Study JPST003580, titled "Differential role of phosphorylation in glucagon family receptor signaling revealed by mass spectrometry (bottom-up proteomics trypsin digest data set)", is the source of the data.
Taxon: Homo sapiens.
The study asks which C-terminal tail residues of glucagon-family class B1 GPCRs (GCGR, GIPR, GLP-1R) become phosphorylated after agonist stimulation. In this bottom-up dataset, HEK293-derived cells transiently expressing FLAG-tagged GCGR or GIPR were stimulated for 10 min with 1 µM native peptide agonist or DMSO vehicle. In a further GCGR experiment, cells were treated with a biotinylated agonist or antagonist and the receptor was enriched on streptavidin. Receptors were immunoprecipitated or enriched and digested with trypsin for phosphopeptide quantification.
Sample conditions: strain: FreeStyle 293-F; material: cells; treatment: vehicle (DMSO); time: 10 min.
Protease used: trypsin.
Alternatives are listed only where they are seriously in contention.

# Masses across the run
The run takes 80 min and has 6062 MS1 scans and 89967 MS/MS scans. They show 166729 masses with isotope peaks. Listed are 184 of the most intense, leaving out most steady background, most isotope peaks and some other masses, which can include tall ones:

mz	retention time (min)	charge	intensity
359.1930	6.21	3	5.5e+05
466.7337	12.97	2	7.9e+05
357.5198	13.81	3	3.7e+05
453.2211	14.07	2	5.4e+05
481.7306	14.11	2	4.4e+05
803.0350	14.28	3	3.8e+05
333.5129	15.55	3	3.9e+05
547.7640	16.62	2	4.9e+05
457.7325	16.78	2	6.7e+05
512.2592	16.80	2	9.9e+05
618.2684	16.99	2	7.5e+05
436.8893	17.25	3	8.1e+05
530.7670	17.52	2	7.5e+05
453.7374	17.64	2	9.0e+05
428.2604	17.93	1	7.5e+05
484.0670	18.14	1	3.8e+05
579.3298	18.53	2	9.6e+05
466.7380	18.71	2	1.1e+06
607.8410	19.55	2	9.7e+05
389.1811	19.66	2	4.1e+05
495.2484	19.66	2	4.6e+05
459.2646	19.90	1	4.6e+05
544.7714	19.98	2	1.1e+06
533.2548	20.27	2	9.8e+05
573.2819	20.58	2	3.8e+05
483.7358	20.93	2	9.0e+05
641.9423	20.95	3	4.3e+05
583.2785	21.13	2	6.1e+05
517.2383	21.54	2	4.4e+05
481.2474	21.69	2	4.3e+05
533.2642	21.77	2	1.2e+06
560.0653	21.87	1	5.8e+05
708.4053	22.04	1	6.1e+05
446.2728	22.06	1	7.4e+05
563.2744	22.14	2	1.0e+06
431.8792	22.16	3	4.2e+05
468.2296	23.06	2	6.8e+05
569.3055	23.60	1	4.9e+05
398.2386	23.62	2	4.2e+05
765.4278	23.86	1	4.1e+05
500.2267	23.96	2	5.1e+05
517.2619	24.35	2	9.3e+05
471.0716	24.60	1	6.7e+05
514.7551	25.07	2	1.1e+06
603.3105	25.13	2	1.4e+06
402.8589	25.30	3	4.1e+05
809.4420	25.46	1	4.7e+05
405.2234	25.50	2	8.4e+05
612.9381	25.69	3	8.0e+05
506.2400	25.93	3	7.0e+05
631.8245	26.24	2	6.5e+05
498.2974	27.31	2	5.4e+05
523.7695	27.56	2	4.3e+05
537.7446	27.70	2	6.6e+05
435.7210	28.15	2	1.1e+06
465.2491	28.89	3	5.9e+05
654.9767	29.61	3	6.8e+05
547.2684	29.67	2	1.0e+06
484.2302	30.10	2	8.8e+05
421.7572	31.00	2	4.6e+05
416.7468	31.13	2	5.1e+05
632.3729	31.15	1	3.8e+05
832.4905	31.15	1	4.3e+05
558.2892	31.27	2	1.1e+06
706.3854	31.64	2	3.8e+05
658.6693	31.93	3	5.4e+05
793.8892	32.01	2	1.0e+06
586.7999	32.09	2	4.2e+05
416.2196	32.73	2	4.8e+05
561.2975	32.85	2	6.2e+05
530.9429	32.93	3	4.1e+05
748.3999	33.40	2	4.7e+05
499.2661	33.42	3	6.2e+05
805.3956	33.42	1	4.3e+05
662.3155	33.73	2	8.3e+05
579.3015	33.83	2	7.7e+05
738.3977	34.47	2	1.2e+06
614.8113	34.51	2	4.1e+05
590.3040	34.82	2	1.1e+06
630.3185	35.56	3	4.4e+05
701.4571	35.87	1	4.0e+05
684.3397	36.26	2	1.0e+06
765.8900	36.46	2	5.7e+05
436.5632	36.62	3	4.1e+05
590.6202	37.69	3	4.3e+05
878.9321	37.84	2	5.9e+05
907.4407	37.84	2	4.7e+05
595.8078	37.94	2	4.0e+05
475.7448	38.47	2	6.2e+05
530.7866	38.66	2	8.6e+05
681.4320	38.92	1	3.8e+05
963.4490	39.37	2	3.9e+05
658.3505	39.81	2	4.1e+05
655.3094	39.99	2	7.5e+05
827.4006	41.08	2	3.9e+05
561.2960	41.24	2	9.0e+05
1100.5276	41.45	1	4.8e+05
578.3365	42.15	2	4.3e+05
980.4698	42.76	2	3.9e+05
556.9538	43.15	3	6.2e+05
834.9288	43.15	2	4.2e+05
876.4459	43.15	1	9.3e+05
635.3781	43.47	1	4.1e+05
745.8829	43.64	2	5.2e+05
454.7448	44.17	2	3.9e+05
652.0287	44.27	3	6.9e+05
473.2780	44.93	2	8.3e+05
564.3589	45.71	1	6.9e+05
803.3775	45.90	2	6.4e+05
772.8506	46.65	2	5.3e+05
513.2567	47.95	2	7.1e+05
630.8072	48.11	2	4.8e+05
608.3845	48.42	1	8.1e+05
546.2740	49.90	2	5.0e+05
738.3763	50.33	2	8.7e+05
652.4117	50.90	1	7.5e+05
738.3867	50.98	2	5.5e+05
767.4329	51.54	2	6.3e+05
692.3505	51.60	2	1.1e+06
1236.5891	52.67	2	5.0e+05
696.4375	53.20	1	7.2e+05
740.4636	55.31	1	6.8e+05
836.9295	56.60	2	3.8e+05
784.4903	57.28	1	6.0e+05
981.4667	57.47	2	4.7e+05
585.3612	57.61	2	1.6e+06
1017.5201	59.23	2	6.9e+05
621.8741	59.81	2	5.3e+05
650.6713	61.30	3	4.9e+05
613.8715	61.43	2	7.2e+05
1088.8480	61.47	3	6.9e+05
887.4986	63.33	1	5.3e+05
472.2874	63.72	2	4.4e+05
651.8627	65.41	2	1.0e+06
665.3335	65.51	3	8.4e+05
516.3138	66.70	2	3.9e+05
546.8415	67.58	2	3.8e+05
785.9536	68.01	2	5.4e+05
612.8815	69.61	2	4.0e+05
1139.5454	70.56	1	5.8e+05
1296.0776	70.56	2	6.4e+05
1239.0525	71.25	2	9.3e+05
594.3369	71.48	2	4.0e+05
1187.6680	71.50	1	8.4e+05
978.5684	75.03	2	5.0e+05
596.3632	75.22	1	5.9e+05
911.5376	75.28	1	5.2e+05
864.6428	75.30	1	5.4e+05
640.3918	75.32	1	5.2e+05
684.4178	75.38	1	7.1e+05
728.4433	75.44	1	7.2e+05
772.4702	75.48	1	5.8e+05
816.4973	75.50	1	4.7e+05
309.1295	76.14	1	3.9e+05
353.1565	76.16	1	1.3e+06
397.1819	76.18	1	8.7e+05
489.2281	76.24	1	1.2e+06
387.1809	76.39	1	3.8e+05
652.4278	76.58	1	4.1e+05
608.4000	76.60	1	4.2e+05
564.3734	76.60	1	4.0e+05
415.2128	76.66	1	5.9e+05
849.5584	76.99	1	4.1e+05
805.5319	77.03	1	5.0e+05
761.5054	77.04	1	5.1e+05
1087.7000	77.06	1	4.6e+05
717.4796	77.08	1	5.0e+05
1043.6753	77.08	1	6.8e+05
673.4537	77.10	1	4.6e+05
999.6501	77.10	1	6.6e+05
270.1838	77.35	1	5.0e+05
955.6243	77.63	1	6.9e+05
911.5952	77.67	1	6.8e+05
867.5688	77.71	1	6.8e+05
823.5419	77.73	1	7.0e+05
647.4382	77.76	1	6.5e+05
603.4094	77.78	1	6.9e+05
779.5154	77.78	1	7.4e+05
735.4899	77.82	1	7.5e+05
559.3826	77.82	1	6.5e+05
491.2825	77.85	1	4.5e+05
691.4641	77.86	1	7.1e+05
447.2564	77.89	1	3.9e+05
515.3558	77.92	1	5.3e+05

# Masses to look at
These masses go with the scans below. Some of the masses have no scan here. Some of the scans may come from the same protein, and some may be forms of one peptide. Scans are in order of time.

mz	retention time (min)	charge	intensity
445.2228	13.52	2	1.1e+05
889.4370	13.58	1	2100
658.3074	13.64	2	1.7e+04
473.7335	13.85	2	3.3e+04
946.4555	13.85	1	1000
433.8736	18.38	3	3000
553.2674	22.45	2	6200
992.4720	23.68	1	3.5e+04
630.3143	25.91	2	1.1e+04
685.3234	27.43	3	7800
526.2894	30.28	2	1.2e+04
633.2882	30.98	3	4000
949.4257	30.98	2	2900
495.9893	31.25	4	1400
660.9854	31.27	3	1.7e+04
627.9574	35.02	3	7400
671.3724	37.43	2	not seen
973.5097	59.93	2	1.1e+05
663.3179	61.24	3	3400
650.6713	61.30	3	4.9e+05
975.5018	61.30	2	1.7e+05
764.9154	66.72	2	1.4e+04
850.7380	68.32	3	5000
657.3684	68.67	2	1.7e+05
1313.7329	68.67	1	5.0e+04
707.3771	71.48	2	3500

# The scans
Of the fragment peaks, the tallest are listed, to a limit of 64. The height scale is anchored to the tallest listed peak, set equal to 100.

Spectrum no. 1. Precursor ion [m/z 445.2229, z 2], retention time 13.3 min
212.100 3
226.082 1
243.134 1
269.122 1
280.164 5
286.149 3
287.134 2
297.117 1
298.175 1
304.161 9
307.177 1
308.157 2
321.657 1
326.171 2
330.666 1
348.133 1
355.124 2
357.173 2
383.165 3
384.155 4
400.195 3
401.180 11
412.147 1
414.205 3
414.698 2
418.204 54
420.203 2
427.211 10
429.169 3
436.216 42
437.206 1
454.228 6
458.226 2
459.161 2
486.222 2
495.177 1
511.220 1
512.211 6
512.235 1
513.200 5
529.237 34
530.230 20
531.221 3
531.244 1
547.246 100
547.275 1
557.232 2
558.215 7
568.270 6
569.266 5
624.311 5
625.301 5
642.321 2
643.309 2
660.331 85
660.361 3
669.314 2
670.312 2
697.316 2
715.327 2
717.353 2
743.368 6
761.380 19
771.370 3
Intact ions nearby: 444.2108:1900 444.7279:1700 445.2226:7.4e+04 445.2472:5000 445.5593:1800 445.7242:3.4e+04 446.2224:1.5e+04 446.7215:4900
Putative peptide: QTLENER [very high]
Explained peaks:
b2-H2O	212.100
int. LE	243.134
y2-H2O	286.149
y2-NH3	287.134
y2	304.161
b3-NH3	326.171
y5++	330.666
y3-H2O	400.195
y3-NH3	401.180
y3	418.204
precursor-H2O++	436.216
b4-H2O	454.228
int. TLEN	458.226
int. LENE	486.222
y4-H2O	529.237
y4	547.246
b5-H2O	568.270
y5-H2O	642.321
y5-NH3	643.309
y5	660.331
b6-H2O	697.316
b6	715.327
y6-H2O	743.368
y6	761.380

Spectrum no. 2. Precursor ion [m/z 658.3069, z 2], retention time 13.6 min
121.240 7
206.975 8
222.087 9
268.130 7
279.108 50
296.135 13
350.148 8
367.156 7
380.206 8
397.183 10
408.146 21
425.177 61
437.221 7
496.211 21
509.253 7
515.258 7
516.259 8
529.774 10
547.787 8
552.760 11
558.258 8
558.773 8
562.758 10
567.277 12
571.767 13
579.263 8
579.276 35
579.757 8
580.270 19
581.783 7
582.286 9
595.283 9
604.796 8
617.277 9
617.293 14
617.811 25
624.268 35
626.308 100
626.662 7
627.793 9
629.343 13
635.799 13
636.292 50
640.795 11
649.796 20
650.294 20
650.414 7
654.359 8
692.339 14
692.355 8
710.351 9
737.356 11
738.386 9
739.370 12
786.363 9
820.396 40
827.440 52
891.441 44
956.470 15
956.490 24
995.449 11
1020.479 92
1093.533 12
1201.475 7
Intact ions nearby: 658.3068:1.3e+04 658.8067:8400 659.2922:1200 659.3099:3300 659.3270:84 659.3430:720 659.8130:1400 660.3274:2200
Putative peptide: [+57.0215]-THEAQIQEM[+15.9949]R [high]
Explained peaks:
b2	296.135
a3	397.183
b3	425.177
y7-H2O++	437.221
b4	496.211
y4-CH4SO	515.258
y4	579.263
y9++	579.276
b5	624.268
precursor-CH4SO++	626.308
precursor-NH3++	649.796
precursor-NH3++ 13C	650.294
y5	692.339
b6	737.356
y6	820.396
y7-CH4SO	827.440
y7	891.441
y8	1020.479
y9-CH4SO	1093.533

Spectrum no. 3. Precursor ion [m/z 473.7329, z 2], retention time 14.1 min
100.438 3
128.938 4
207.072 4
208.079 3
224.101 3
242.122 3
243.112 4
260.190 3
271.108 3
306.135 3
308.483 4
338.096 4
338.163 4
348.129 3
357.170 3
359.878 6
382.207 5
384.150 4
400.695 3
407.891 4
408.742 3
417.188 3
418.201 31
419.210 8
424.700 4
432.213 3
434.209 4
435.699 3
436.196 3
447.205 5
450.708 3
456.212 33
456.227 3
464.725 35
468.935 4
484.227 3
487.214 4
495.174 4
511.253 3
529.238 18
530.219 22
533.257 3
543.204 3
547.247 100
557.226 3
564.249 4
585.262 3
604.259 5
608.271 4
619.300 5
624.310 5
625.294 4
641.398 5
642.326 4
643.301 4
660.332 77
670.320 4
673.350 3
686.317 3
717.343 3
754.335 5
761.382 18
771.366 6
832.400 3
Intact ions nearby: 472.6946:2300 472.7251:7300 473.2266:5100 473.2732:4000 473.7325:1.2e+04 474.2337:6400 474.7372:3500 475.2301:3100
Against scan 1, this peptide measures about 57.02 Da heavier. Shared peaks include scan 1's y3, y4, y5 and y6.
Putative peptide: [+57.0215]-QTLENER [high]
Explained peaks:
b3-H2O	382.207
y3	418.201
precursor-H2O++	464.725
b4-H2O	511.253
y4-H2O	529.238
y4-NH3	530.219
y4	547.247
b5-H2O	625.294
y5-H2O	642.326
b5	643.301
y5	660.332
b6-H2O	754.335
y6	761.382

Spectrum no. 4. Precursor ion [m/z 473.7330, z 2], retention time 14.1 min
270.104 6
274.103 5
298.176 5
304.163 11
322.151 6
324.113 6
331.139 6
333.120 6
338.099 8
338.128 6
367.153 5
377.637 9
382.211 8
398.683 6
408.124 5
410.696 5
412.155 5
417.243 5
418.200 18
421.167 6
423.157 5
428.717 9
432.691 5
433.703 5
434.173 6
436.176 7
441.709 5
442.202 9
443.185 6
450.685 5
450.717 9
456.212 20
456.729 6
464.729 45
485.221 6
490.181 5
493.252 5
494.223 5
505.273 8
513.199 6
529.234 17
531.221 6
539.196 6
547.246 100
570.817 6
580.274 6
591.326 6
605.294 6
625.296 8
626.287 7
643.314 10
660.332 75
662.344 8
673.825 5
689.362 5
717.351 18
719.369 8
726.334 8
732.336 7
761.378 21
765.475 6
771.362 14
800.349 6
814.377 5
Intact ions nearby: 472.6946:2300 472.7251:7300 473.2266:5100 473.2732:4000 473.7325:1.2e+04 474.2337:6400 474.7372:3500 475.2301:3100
Putative peptide: no reliable match

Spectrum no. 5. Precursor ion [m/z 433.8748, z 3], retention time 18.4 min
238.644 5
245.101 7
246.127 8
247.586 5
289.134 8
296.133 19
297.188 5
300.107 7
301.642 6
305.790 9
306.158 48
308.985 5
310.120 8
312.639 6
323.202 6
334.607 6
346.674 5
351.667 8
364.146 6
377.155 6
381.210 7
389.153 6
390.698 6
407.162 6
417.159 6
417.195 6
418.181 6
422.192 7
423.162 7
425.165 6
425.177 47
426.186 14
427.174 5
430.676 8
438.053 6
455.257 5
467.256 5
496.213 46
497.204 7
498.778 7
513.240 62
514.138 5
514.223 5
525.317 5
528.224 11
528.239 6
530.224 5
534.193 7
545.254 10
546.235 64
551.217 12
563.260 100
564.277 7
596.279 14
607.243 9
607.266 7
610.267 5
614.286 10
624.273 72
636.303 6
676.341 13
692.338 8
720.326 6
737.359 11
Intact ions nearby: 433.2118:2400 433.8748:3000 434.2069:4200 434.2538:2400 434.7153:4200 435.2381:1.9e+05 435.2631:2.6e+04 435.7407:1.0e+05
Relative to scan 2, this peptide measures about 16.00 Da lighter. Shared peaks include scan 2's b2, b3, b4, b5 and b6. Shifted by that mass: scan 2's y4 to 563.260, y5 to 676.341.
Putative peptide: [+57.0215]-THEAQIQEMR [low]; alternatively TH[+57.0215]EAQIQEMR [very low]
The site of the modification is ambiguous.
Explained peaks (first sequence):
y2-NH3	289.134
b2	296.133
y2	306.158
b5++	312.639
b3-H2O	407.162
y3-H2O	417.195
b3	425.177
b4	496.213
y4-H2O	545.254
y4-NH3	546.235
y4	563.260
a5	596.279
b5-NH3	607.243
b5	624.273
y5	676.341
b6-NH3	720.326
b6	737.359

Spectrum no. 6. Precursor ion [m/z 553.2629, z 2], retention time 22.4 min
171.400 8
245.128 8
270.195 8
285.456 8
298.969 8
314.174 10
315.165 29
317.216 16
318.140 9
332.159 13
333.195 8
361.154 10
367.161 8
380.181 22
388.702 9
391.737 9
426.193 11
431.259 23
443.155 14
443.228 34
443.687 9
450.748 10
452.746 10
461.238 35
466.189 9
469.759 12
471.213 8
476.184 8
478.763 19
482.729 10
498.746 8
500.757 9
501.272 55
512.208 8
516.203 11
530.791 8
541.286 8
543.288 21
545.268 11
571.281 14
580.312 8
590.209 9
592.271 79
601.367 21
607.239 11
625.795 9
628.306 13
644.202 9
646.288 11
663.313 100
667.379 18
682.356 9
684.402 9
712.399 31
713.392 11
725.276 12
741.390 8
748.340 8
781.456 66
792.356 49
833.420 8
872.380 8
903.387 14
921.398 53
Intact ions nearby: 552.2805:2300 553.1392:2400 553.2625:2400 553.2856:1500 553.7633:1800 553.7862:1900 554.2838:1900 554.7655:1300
Putative peptide: ALEEAME[+57.0215]QK [very low]; alternatively ALEEAMEQK[+57.0215] [very low]
The site of the modification is ambiguous.
Explained peaks (first sequence):
b3	314.174
y5++	332.159
y3-H2O	443.228
y3	461.238
y4	592.271
y5-NH3	646.288
y5	663.313
y6	792.356
y7-H2O	903.387
y7	921.398

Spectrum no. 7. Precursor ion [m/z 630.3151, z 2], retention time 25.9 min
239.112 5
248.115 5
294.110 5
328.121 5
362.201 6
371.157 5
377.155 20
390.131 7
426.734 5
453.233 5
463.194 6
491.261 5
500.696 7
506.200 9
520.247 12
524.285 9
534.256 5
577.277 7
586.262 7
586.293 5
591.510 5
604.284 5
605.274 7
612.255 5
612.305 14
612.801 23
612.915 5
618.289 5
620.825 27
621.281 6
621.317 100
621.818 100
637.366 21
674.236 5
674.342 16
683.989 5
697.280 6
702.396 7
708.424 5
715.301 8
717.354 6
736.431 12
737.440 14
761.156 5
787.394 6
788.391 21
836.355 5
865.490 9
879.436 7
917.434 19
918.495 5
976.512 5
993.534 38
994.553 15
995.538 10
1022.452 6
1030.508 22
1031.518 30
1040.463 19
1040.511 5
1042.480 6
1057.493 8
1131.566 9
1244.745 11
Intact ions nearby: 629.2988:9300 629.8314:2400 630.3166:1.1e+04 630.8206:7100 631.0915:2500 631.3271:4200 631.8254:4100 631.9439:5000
Compared with scan 1, the neutral mass is about 370.18 Da heavier. Moved by the same mass: scan 1's y2 to 674.342 (y6 here), y3 to 788.391 (y7 here), y4 to 917.434 (y8 here), y6 to 1131.566 (y10 here).
Putative peptide: QTLENERGELA [very high]
Explained peaks:
b9-H2O++	520.247
b10-NH3++	577.277
precursor-H2O++	621.317
precursor-H2O++ 13C	621.818
y6	674.342
y7	788.391
y8	917.434
b9-NH3	1040.463
b9	1057.493
y10	1131.566

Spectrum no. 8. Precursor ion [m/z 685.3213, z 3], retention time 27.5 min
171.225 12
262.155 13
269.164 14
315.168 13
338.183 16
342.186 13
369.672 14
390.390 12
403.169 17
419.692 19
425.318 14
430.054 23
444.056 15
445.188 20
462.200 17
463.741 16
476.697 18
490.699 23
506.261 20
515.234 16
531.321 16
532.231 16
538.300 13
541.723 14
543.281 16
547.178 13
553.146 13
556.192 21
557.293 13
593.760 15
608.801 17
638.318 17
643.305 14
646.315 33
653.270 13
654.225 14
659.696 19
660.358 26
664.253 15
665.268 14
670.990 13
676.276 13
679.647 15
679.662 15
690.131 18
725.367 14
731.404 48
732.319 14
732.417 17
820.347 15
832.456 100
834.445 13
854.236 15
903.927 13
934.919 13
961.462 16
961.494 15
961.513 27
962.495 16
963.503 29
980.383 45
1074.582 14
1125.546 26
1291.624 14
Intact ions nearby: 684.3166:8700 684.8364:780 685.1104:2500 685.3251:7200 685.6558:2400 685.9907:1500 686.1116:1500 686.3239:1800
Putative peptide: [+57.0215]-KM[+15.9949]EDSVGC[+57.0215]LETAEEVKR [high]
Explained peaks:
b3	462.200
b8++	490.699
y4	531.321
y10-H2O++	608.801
y11++	646.315
b11-H2O++	653.270
y5	660.358
b5	664.253
precursor-NH3+++	679.647
y6	731.404
b7	820.347
y7	832.456
y16++	934.919
y8	961.494
y8 13C	962.495
b8	980.383
y9	1074.582
y11	1291.624

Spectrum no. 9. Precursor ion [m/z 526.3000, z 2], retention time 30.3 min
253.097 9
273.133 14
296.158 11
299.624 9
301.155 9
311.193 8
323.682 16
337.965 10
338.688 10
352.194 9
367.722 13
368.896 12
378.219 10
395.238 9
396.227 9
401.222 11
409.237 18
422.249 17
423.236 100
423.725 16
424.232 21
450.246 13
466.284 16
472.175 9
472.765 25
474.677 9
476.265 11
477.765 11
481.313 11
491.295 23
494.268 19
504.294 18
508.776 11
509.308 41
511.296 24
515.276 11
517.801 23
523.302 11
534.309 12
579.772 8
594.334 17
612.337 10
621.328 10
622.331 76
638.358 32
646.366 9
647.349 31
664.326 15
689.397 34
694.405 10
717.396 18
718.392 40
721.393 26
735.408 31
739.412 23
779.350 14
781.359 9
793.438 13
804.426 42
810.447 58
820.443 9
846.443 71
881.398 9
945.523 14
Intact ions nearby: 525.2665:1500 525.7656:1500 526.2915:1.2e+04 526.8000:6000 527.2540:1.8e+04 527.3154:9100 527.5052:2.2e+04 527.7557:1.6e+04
Putative peptide: QIATLHAQVA [high]
Explained peaks:
b3-NH3	296.158
b6-H2O++	323.682
b4-H2O	396.227
b8-H2O++	423.236
b8-NH3++	423.725
int. LHAQ	450.246
b9-H2O++	472.765
b5-H2O	509.308
y6-NH3	621.328
y6	638.358
b6-H2O	646.366
b6-NH3	647.349
b7-H2O	717.396
b7-NH3	718.392
y7-H2O	721.393
b7	735.408
y7	739.412
y8	810.447
b8-NH3	846.443
b9-NH3	945.523

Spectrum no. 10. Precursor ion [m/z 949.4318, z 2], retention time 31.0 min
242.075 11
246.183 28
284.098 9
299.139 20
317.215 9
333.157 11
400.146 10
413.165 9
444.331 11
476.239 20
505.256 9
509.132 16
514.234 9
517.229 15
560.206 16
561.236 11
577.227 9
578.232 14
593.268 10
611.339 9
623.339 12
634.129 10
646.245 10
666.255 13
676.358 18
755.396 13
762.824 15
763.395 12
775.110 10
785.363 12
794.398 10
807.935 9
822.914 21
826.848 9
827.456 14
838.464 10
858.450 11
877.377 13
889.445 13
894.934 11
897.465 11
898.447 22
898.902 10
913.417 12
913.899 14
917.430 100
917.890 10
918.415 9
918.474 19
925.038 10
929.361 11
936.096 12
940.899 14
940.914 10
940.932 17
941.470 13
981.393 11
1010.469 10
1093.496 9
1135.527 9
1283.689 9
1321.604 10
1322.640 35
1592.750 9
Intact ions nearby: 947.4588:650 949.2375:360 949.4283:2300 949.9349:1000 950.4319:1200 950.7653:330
Putative peptide: [+57.0215]-KM[+15.9949]EDSVGC[+57.0215]LETAEEVK [very low]
Explained peaks:
y2	246.183
b2	333.157
b4-NH3	560.206
b4	577.227
b5-H2O	646.245
y6	676.358
b14++	826.848
precursor-CH4SO++	917.430
y8	918.474
precursor-NH3++	940.914
y10	1135.527
y12	1321.604

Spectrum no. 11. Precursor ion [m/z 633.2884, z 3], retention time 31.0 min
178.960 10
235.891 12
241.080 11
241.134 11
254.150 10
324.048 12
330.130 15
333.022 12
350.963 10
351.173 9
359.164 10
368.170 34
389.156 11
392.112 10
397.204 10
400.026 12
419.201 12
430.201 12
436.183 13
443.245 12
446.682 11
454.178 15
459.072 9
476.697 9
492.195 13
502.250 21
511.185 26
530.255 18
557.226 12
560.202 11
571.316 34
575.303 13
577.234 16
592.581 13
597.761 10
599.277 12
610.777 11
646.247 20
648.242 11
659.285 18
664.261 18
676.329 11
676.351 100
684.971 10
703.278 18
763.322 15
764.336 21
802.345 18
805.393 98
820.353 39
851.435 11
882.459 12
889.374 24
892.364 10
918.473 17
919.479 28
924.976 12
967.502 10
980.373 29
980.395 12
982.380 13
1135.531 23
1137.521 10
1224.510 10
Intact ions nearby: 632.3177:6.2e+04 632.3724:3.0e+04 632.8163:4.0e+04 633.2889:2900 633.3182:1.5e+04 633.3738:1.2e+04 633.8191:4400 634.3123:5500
Relative to scan 8, the neutral mass is about 156.10 Da lighter. The peaks in common include that scan's b5, b7 and b8. Shifted by that mass: scan 8's y6 to 575.303 (y5 here), y7 to 676.351 (y6 here), y8 to 805.393 (y7 here), y9 to 918.473 (y8 here), y11 to 1135.531 (y10 here).
Putative peptide: [+57.0215]-KM[+15.9949]EDSVGC[+57.0215]LETAEEVK [moderate]
Explained peaks:
int. AEE	330.130
int. M[+15.9949]ED	392.112
b4-NH3	560.202
y5	575.303
b4	577.234
b5-H2O	646.247
b5	664.261
y6	676.351
b6	763.322
b7-H2O	802.345
y7	805.393
b7	820.353
y8	918.473
b8	980.373
y10	1135.531

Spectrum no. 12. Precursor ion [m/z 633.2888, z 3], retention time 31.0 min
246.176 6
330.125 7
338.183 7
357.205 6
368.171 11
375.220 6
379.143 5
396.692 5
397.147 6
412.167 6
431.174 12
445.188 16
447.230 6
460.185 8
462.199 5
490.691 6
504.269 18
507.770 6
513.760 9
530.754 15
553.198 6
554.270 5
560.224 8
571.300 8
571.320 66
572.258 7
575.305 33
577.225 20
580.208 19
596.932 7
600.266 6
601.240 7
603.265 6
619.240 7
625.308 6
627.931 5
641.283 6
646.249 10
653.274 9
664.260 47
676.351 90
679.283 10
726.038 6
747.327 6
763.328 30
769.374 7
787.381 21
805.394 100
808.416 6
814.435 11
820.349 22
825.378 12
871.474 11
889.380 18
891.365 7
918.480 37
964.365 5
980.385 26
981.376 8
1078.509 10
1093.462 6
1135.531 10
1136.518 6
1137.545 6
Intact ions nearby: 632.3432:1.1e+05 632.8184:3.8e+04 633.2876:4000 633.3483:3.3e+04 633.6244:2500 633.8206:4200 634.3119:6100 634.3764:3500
Against scan 8, this peptide measures about 156.10 Da lighter. Recurring here: scan 8's b3, b5, b7, b8 and b8++. Moved by the same mass: that scan's y4 to 375.220 (y3 here), y5 to 504.269 (y4 here), y6 to 575.305 (y5 here), y7 to 676.351 (y6 here), y8 to 805.394 (y7 here).
Putative peptide: [+57.0215]-KM[+15.9949]EDSVGC[+57.0215]LETAEEVK [moderate]; alternatively KM[+15.9949]E[+57.0215]DSVGC[+57.0215]LETAEEVK [very low]
The site of the modification is ambiguous.
Explained peaks (first sequence):
y3	375.220
int. EDSV	431.174
int. GC[+57.0215]LE	460.185
b3	462.199
b8++	490.691
y4	504.269
y9-H2O++	530.754
y5	575.305
b4	577.225
b5-CH4SO	600.266
b5-H2O	646.249
b11-H2O++	653.274
b5	664.260
y6	676.351
b6	763.328
y7-H2O	787.381
y7	805.394
b7	820.349
y8	918.480
b8	980.385
y9	1078.509
b9	1093.462
y10	1135.531

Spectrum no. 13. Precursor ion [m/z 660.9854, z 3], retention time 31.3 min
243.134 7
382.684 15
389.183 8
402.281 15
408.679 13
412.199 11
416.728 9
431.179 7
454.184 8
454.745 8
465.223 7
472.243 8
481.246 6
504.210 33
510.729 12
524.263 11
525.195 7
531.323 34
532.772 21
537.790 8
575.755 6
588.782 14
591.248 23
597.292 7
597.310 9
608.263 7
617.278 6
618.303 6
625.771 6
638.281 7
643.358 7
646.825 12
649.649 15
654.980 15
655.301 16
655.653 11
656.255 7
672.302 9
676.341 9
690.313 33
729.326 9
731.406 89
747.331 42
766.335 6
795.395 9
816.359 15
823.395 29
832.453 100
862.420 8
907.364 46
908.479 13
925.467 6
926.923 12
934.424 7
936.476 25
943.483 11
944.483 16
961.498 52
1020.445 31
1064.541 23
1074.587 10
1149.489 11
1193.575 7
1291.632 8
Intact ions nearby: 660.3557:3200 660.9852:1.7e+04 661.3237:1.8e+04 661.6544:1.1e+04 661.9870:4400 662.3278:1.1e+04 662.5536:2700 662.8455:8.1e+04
Compared with scan 8, this peptide measures about 73.01 Da lighter. Shared peaks include that scan's y4, y6, y7, y8, y9 and y11. Moved by the same mass, divided by the ion's charge: that scan's b3 to 389.183, b5 to 591.248, b7 to 747.331, b8 to 907.364, b8++ to 454.184.
Putative peptide: KMEDSVGC[+57.0215]LETAEEVKR [very high]
Explained peaks:
int. LE	243.134
b3	389.183
y3	402.281
y7++	416.728
int. EDSV	431.179
b8++	454.184
y8-H2O++	472.243
y8++	481.246
b4	504.210
b9++	510.729
y4	531.323
y9++	537.790
b5	591.248
b11++	625.771
precursor-H2O+++	654.980
precursor-NH3+++	655.301
b6-H2O	672.302
b6	690.313
b7-H2O	729.326
y6	731.406
b7	747.331
y7	832.453
b8	907.364
y16++	926.923
y8-H2O	943.483
y8	961.498
b9	1020.445
y9	1074.587
b10	1149.489
y11	1291.632

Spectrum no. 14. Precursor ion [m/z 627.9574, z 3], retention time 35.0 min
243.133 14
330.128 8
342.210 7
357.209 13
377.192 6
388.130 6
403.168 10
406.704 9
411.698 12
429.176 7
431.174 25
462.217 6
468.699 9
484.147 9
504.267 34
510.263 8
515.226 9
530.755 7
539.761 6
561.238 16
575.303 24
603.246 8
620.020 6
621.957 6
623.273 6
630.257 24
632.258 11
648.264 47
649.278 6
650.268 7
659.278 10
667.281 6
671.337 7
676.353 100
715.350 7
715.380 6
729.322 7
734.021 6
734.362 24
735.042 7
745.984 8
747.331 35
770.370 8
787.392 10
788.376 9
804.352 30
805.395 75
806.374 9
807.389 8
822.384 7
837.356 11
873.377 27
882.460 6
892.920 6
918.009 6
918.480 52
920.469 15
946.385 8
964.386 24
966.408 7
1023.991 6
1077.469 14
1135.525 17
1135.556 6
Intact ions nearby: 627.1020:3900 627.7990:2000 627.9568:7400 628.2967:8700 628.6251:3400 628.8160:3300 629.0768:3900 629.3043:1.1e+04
Putative peptide: [+57.0215]-KMEDSVGC[+57.0215]LETAEEVK [low]; alternatively KME[+57.0215]DSVGC[+57.0215]LETAEEVK [very low]; alternatively KM[+57.0215]EDSVGC[+57.0215]LETAEEVK [very low]
The site of the modification is ambiguous.
Explained peaks (first sequence):
int. LE	243.133
int. AEE	330.128
y3-H2O	357.209
int. C[+57.0215]LE	403.168
b3-NH3	429.176
int. EDSV	431.174
y4	504.267
y9-H2O++	530.755
y9++	539.761
b4	561.238
y5	575.303
precursor-H2O+++	621.957
b5-H2O	630.257
b5	648.264
y6	676.353
b6-H2O	729.322
b6	747.331
y7-H2O	787.392
y7-NH3	788.376
b7	804.352
y7	805.395
y8	918.480
b8-H2O	946.385
b8	964.386
b9	1077.469
y10	1135.525

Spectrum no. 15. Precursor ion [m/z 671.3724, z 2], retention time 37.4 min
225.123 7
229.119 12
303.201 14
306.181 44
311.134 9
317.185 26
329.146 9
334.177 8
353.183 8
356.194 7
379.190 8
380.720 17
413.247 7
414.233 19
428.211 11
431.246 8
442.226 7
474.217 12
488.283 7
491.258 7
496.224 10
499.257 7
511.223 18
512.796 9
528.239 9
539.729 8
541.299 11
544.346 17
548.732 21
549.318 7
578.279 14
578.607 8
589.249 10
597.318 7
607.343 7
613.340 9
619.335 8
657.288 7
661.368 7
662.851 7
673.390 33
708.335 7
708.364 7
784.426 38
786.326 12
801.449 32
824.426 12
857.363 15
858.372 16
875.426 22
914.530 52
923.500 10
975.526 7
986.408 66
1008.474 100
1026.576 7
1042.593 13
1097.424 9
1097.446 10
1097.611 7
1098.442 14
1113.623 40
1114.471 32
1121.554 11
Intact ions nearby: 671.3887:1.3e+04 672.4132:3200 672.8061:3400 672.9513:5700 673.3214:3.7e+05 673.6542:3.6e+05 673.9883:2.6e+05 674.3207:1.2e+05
Putative peptide: no reliable match

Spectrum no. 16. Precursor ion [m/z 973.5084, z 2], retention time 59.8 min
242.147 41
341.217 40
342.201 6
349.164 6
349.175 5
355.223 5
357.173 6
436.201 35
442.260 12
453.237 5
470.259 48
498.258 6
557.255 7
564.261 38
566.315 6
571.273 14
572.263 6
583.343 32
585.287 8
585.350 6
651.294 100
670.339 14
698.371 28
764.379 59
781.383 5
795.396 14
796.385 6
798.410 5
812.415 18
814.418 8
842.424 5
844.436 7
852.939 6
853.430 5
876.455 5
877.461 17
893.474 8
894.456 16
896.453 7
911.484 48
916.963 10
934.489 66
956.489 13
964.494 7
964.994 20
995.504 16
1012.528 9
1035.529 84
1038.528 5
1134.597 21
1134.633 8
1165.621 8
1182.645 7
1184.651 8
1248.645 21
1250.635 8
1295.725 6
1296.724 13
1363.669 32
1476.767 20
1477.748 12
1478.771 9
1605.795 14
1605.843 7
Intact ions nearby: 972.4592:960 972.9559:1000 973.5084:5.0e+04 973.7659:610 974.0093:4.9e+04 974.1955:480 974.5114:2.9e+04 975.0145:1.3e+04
Putative peptide: LQVELDNVTGLLSQSDSK [very high]
Explained peaks:
b2	242.147
b3	341.217
int. VEL	342.201
y3	349.175
y4	436.201
b4-NH3	453.237
b4	470.259
y5	564.261
b5-NH3	566.315
b5	583.343
y6	651.294
b6	698.371
y7	764.379
b7-NH3	795.396
b7	812.415
y16++	852.939
y8	877.461
b8-H2O	893.474
b8-NH3	894.456
b8	911.484
y17++	916.963
y9	934.489
precursor-H2O++	964.494
precursor-NH3++	964.994
b9-NH3	995.504
b9	1012.528
y10	1035.529
y11	1134.597
b11-NH3	1165.621
b11	1182.645
y12	1248.645
b12	1295.725
y13	1363.669
y14	1476.767
y15	1605.795

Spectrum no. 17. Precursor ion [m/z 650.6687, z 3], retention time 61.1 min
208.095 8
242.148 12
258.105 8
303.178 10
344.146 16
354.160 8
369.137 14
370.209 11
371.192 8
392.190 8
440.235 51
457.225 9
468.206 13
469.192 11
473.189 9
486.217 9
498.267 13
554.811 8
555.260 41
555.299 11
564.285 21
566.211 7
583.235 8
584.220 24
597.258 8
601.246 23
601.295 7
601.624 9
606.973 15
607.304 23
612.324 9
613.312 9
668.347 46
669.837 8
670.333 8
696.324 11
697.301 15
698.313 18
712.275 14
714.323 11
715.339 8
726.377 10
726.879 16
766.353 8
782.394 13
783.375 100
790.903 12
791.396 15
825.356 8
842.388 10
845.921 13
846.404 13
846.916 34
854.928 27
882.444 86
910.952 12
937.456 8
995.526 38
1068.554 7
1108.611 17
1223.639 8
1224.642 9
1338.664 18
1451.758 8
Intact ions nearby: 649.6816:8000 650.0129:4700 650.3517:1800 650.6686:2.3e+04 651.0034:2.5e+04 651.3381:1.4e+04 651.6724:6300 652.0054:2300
Putative peptide: LQQELDDLLVDLDHQR [very high]
Explained peaks:
b2	242.148
y2	303.178
int. LDD	344.146
b3	370.209
int. QEL	371.192
y6++	392.190
y3	440.235
int. ELDD	473.189
int. QELD	486.217
y8++	498.267
y9++	554.811
y4	555.260
y5	668.347
y11++	669.837
y12++	726.377
y12++ 13C	726.879
y6-NH3	766.353
y13-NH3++	782.394
y6	783.375
y13++	790.903
b7-NH3	825.356
b7	842.388
y14-H2O++	845.921
y14++	854.928
y7	882.444
b8-H2O	937.456
y8	995.526
b9	1068.554
y9	1108.611
y10	1223.639
y10 13C	1224.642
y11	1338.664
y12	1451.758

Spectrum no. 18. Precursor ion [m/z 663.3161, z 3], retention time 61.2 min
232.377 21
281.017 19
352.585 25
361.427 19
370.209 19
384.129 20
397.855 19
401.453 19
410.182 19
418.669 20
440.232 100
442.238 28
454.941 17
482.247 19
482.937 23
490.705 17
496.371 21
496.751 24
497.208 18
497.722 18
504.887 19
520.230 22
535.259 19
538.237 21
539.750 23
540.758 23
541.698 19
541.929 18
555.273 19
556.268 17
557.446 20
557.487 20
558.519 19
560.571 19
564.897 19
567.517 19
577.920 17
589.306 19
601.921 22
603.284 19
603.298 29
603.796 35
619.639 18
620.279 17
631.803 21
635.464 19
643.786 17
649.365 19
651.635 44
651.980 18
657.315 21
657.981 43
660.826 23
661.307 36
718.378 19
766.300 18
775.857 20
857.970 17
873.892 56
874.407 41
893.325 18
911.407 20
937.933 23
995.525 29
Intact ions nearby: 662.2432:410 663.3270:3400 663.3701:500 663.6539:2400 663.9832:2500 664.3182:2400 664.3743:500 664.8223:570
Putative peptide: LQQELDDLLVDLDHQR, carrying a calcium ion in place of two protons (+37.947 Da) at an undetermined site [very low]
Explained peaks:
b3	370.209
y3	440.232
y4-NH3	538.237
y4	555.273
precursor-H2O+++	657.315
y11-H2O++	660.826
y14++	873.892
y15++	937.933
y8	995.525

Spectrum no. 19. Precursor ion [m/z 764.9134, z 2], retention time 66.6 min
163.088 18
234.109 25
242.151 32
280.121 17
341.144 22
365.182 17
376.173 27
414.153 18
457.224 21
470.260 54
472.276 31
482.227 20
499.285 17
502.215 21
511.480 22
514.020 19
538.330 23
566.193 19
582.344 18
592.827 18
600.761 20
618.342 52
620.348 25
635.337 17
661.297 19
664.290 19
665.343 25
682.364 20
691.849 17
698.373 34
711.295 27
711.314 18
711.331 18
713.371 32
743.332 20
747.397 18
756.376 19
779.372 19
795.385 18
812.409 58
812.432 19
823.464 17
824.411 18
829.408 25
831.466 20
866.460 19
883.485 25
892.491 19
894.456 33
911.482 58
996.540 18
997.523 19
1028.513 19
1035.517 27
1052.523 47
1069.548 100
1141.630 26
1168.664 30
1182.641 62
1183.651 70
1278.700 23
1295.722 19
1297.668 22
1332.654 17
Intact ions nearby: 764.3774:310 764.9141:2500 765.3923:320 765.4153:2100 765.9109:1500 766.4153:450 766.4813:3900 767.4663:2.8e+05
Relative to scan 16, the neutral mass is about 417.19 Da lighter. Shared peaks include scan 16's b2, b4, b6, b7, b8, b11 and b12. Shifted by that mass: scan 16's y6 to 234.109 (y2 here), y10 to 618.342 (y6 here), y12 to 831.466 (y8 here).
Putative peptide: LQVELDNVTGLLSQ [very high]
Explained peaks:
y2	234.109
b2	242.151
b4	470.260
y5-H2O	499.285
y6	618.342
b6	698.373
b7-NH3	795.385
b7	812.409
y8	831.466
a8	883.485
b8-NH3	894.456
b8	911.482
b10-NH3	1052.523
b10	1069.548
b11	1182.641
b11 13C	1183.651
b12-NH3	1278.700
b12	1295.722

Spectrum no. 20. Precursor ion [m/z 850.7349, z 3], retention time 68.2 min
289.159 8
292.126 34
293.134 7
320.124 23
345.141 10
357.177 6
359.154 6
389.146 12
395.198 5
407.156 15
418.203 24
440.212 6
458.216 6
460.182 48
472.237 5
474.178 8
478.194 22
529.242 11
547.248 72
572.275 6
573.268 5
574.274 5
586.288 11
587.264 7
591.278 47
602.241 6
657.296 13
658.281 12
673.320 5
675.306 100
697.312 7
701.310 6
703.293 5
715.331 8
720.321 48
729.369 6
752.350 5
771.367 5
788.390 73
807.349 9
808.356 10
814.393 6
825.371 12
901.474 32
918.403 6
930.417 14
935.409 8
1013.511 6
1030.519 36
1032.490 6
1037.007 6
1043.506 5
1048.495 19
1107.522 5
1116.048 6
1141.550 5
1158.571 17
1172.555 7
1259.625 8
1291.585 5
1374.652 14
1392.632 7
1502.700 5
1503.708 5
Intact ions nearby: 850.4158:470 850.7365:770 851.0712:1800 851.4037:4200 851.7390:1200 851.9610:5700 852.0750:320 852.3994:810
Putative peptide: [+57.0215]-DFSALESQLQDTQELLQEENR [moderate]
Explained peaks:
y2	289.159
a2	292.126
b2	320.124
int. ESQ	345.141
int. LQD	357.177
int. TQE	359.154
b3-H2O	389.146
b3	407.156
y3	418.203
b4-H2O	460.182
int. TQEL	472.237
b4	478.194
y4-H2O	529.242
y4	547.248
b5-H2O	573.268
b5	591.278
y5-H2O	657.296
y5-NH3	658.281
y5	675.306
b6	720.321
y6-NH3	771.367
y6	788.390
b7	807.349
b7 13C	808.356
y7	901.474
b8	935.409
y8	1030.519
y17++	1037.007
b9	1048.495
y19-NH3++	1107.522
y19++	1116.048
y9-NH3	1141.550
y9	1158.571
y10	1259.625
b11	1291.585
y11	1374.652
b12	1392.632
y12	1502.700
y12 13C	1503.708

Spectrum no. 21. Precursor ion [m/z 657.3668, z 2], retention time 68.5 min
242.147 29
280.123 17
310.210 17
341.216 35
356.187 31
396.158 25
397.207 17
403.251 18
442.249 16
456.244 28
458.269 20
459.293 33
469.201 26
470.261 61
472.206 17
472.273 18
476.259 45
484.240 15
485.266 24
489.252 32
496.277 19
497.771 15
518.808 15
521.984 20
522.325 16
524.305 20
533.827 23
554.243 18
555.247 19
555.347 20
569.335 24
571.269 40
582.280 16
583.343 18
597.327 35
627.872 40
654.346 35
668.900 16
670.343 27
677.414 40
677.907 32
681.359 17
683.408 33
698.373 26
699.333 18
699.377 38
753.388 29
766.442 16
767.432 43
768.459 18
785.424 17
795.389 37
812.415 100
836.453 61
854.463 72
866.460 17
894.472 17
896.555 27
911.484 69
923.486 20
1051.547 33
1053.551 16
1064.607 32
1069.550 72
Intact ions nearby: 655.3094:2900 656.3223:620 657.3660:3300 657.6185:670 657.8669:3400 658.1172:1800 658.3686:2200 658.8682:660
Compared with scan 19, this peptide measures about 215.09 Da lighter. The peaks in common include scan 19's b2, b4, b6, b7, b8 and b10. Shifted by that mass: that scan's y6 to 403.251 (y4 here).
Putative peptide: LQVELDNVTGLL [very high]
Explained peaks:
b2	242.147
b3	341.216
y4	403.251
b4	470.261
int. ELDN	472.206
a5	555.347
b5	583.343
b6	698.373
b7-NH3	795.389
b7	812.415
b8-NH3	894.472
b8	911.484
b10-H2O	1051.547
b10	1069.550

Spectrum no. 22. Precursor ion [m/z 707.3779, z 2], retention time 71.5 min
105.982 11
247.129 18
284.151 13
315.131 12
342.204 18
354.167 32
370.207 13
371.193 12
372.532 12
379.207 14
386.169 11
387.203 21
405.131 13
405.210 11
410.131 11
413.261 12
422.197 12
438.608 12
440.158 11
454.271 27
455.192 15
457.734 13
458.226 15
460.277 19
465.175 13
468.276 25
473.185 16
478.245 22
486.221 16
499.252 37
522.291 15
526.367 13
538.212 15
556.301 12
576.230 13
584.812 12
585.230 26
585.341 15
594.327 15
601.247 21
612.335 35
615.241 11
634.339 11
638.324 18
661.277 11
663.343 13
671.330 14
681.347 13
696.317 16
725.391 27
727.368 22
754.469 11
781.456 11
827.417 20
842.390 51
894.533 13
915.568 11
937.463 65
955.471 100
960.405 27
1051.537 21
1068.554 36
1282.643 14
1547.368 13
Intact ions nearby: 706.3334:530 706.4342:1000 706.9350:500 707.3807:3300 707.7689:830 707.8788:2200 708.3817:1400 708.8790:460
Compared with scan 17, this peptide measures about 536.24 Da lighter. Recurring here: that scan's b3, b7 and b9. Moved by the same mass: scan 17's y6 to 247.129 (y2 here).
Putative peptide: LQQELDDLLVDL [very high]
Explained peaks:
y2	247.129
int. DLL	342.204
b3	370.207
int. QEL	371.193
int. QQE	386.169
int. ELDD	473.185
int. QELD	486.221
b4	499.252
b5-H2O	594.327
b5	612.335
b6	727.368
b7	842.390
b8-H2O	937.463
b8	955.471
b9-NH3	1051.537
b9	1068.554
b11	1282.643

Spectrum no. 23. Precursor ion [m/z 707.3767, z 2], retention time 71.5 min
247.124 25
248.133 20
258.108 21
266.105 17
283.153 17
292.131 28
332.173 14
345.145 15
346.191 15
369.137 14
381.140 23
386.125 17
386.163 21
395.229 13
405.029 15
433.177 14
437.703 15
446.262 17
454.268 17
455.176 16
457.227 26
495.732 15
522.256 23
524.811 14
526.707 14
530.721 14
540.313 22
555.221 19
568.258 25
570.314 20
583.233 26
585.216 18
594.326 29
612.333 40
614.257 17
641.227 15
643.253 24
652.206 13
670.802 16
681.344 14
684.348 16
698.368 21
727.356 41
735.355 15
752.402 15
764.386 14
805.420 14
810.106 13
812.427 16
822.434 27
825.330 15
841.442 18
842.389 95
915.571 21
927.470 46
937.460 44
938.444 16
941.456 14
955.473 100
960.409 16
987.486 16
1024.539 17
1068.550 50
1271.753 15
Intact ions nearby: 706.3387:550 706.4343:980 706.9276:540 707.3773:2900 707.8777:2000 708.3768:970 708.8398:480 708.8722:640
The same precursor as scan 22 and at about the same time. Shared peaks include scan 22's b5, b6, b7, b8, b9 and y2.
Putative peptide: LQQELDDLLVDL [very high]
Explained peaks:
y2	247.124
y3	346.191
int. QQE	386.163
int. LDDL	457.227
b5-H2O	594.326
b5	612.333
precursor-H2O++	698.368
b6	727.356
b7	842.389
a8	927.470
b8-H2O	937.460
b8-NH3	938.444
b8	955.473
b9	1068.550

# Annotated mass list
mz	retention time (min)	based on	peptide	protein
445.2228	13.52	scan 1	QTLENER	MYH9
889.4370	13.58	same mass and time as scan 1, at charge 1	QTLENER	MYH9
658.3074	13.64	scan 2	[+57.0215]-THEAQIQEM[+15.9949]R	MYH9
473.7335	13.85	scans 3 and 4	[+57.0215]-QTLENER	MYH9
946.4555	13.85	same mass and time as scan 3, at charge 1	[+57.0215]-QTLENER	MYH9
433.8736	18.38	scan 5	[+57.0215]-THEAQIQEMR (uncertain)	MYH9, if the peptide is right
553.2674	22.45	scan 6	ALEEAME[+57.0215]QK (only a guess)	MYH9, if the peptide is right
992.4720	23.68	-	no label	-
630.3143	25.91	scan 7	QTLENERGELA	MYH9
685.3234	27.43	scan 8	[+57.0215]-KM[+15.9949]EDSVGC[+57.0215]LETAEEVKR	MYH9
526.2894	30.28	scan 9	QIATLHAQVA	MYH9
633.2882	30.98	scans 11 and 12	[+57.0215]-KM[+15.9949]EDSVGC[+57.0215]LETAEEVK (uncertain)	MYH9, if the peptide is right
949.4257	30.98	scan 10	[+57.0215]-KM[+15.9949]EDSVGC[+57.0215]LETAEEVK (only a guess)	MYH9, if the peptide is right
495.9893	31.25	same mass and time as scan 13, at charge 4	KMEDSVGC[+57.0215]LETAEEVKR	MYH9
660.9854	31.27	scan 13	KMEDSVGC[+57.0215]LETAEEVKR	MYH9
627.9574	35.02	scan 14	[+57.0215]-KMEDSVGC[+57.0215]LETAEEVK (uncertain)	MYH9, if the peptide is right
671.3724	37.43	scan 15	no label	-
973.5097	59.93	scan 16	LQVELDNVTGLLSQSDSK	MYH9
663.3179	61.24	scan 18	LQQELDDLLVDLDHQR with a calcium ion in place of two protons (+37.947 Da) (unlocalised) (only a guess)	MYH9, if the peptide is right
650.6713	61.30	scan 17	LQQELDDLLVDLDHQR	MYH9
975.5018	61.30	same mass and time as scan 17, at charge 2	LQQELDDLLVDLDHQR	MYH9
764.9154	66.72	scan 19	LQVELDNVTGLLSQ	MYH9
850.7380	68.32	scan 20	[+57.0215]-DFSALESQLQDTQELLQEENR (uncertain)	MYH9, if the peptide is right
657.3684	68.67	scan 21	LQVELDNVTGLL	MYH9
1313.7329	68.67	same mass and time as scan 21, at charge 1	LQVELDNVTGLL	MYH9
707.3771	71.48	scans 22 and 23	LQQELDDLLVDL	MYH9

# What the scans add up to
- Scans 1, 2, 3, 7, 8, 9, 13, 16, 17, 19, 21, 22 and 23: 10 peptides of Myosin-9 (MYH9, P35579). These scans cover residues 1182-1191, 1220-1230, 1278-1295, 1358-1367, 1372-1388 and 1418-1433 of its 1960 residues. Scans 5, 6, 10, 11, 12, 14, 18 and 20 may belong here too.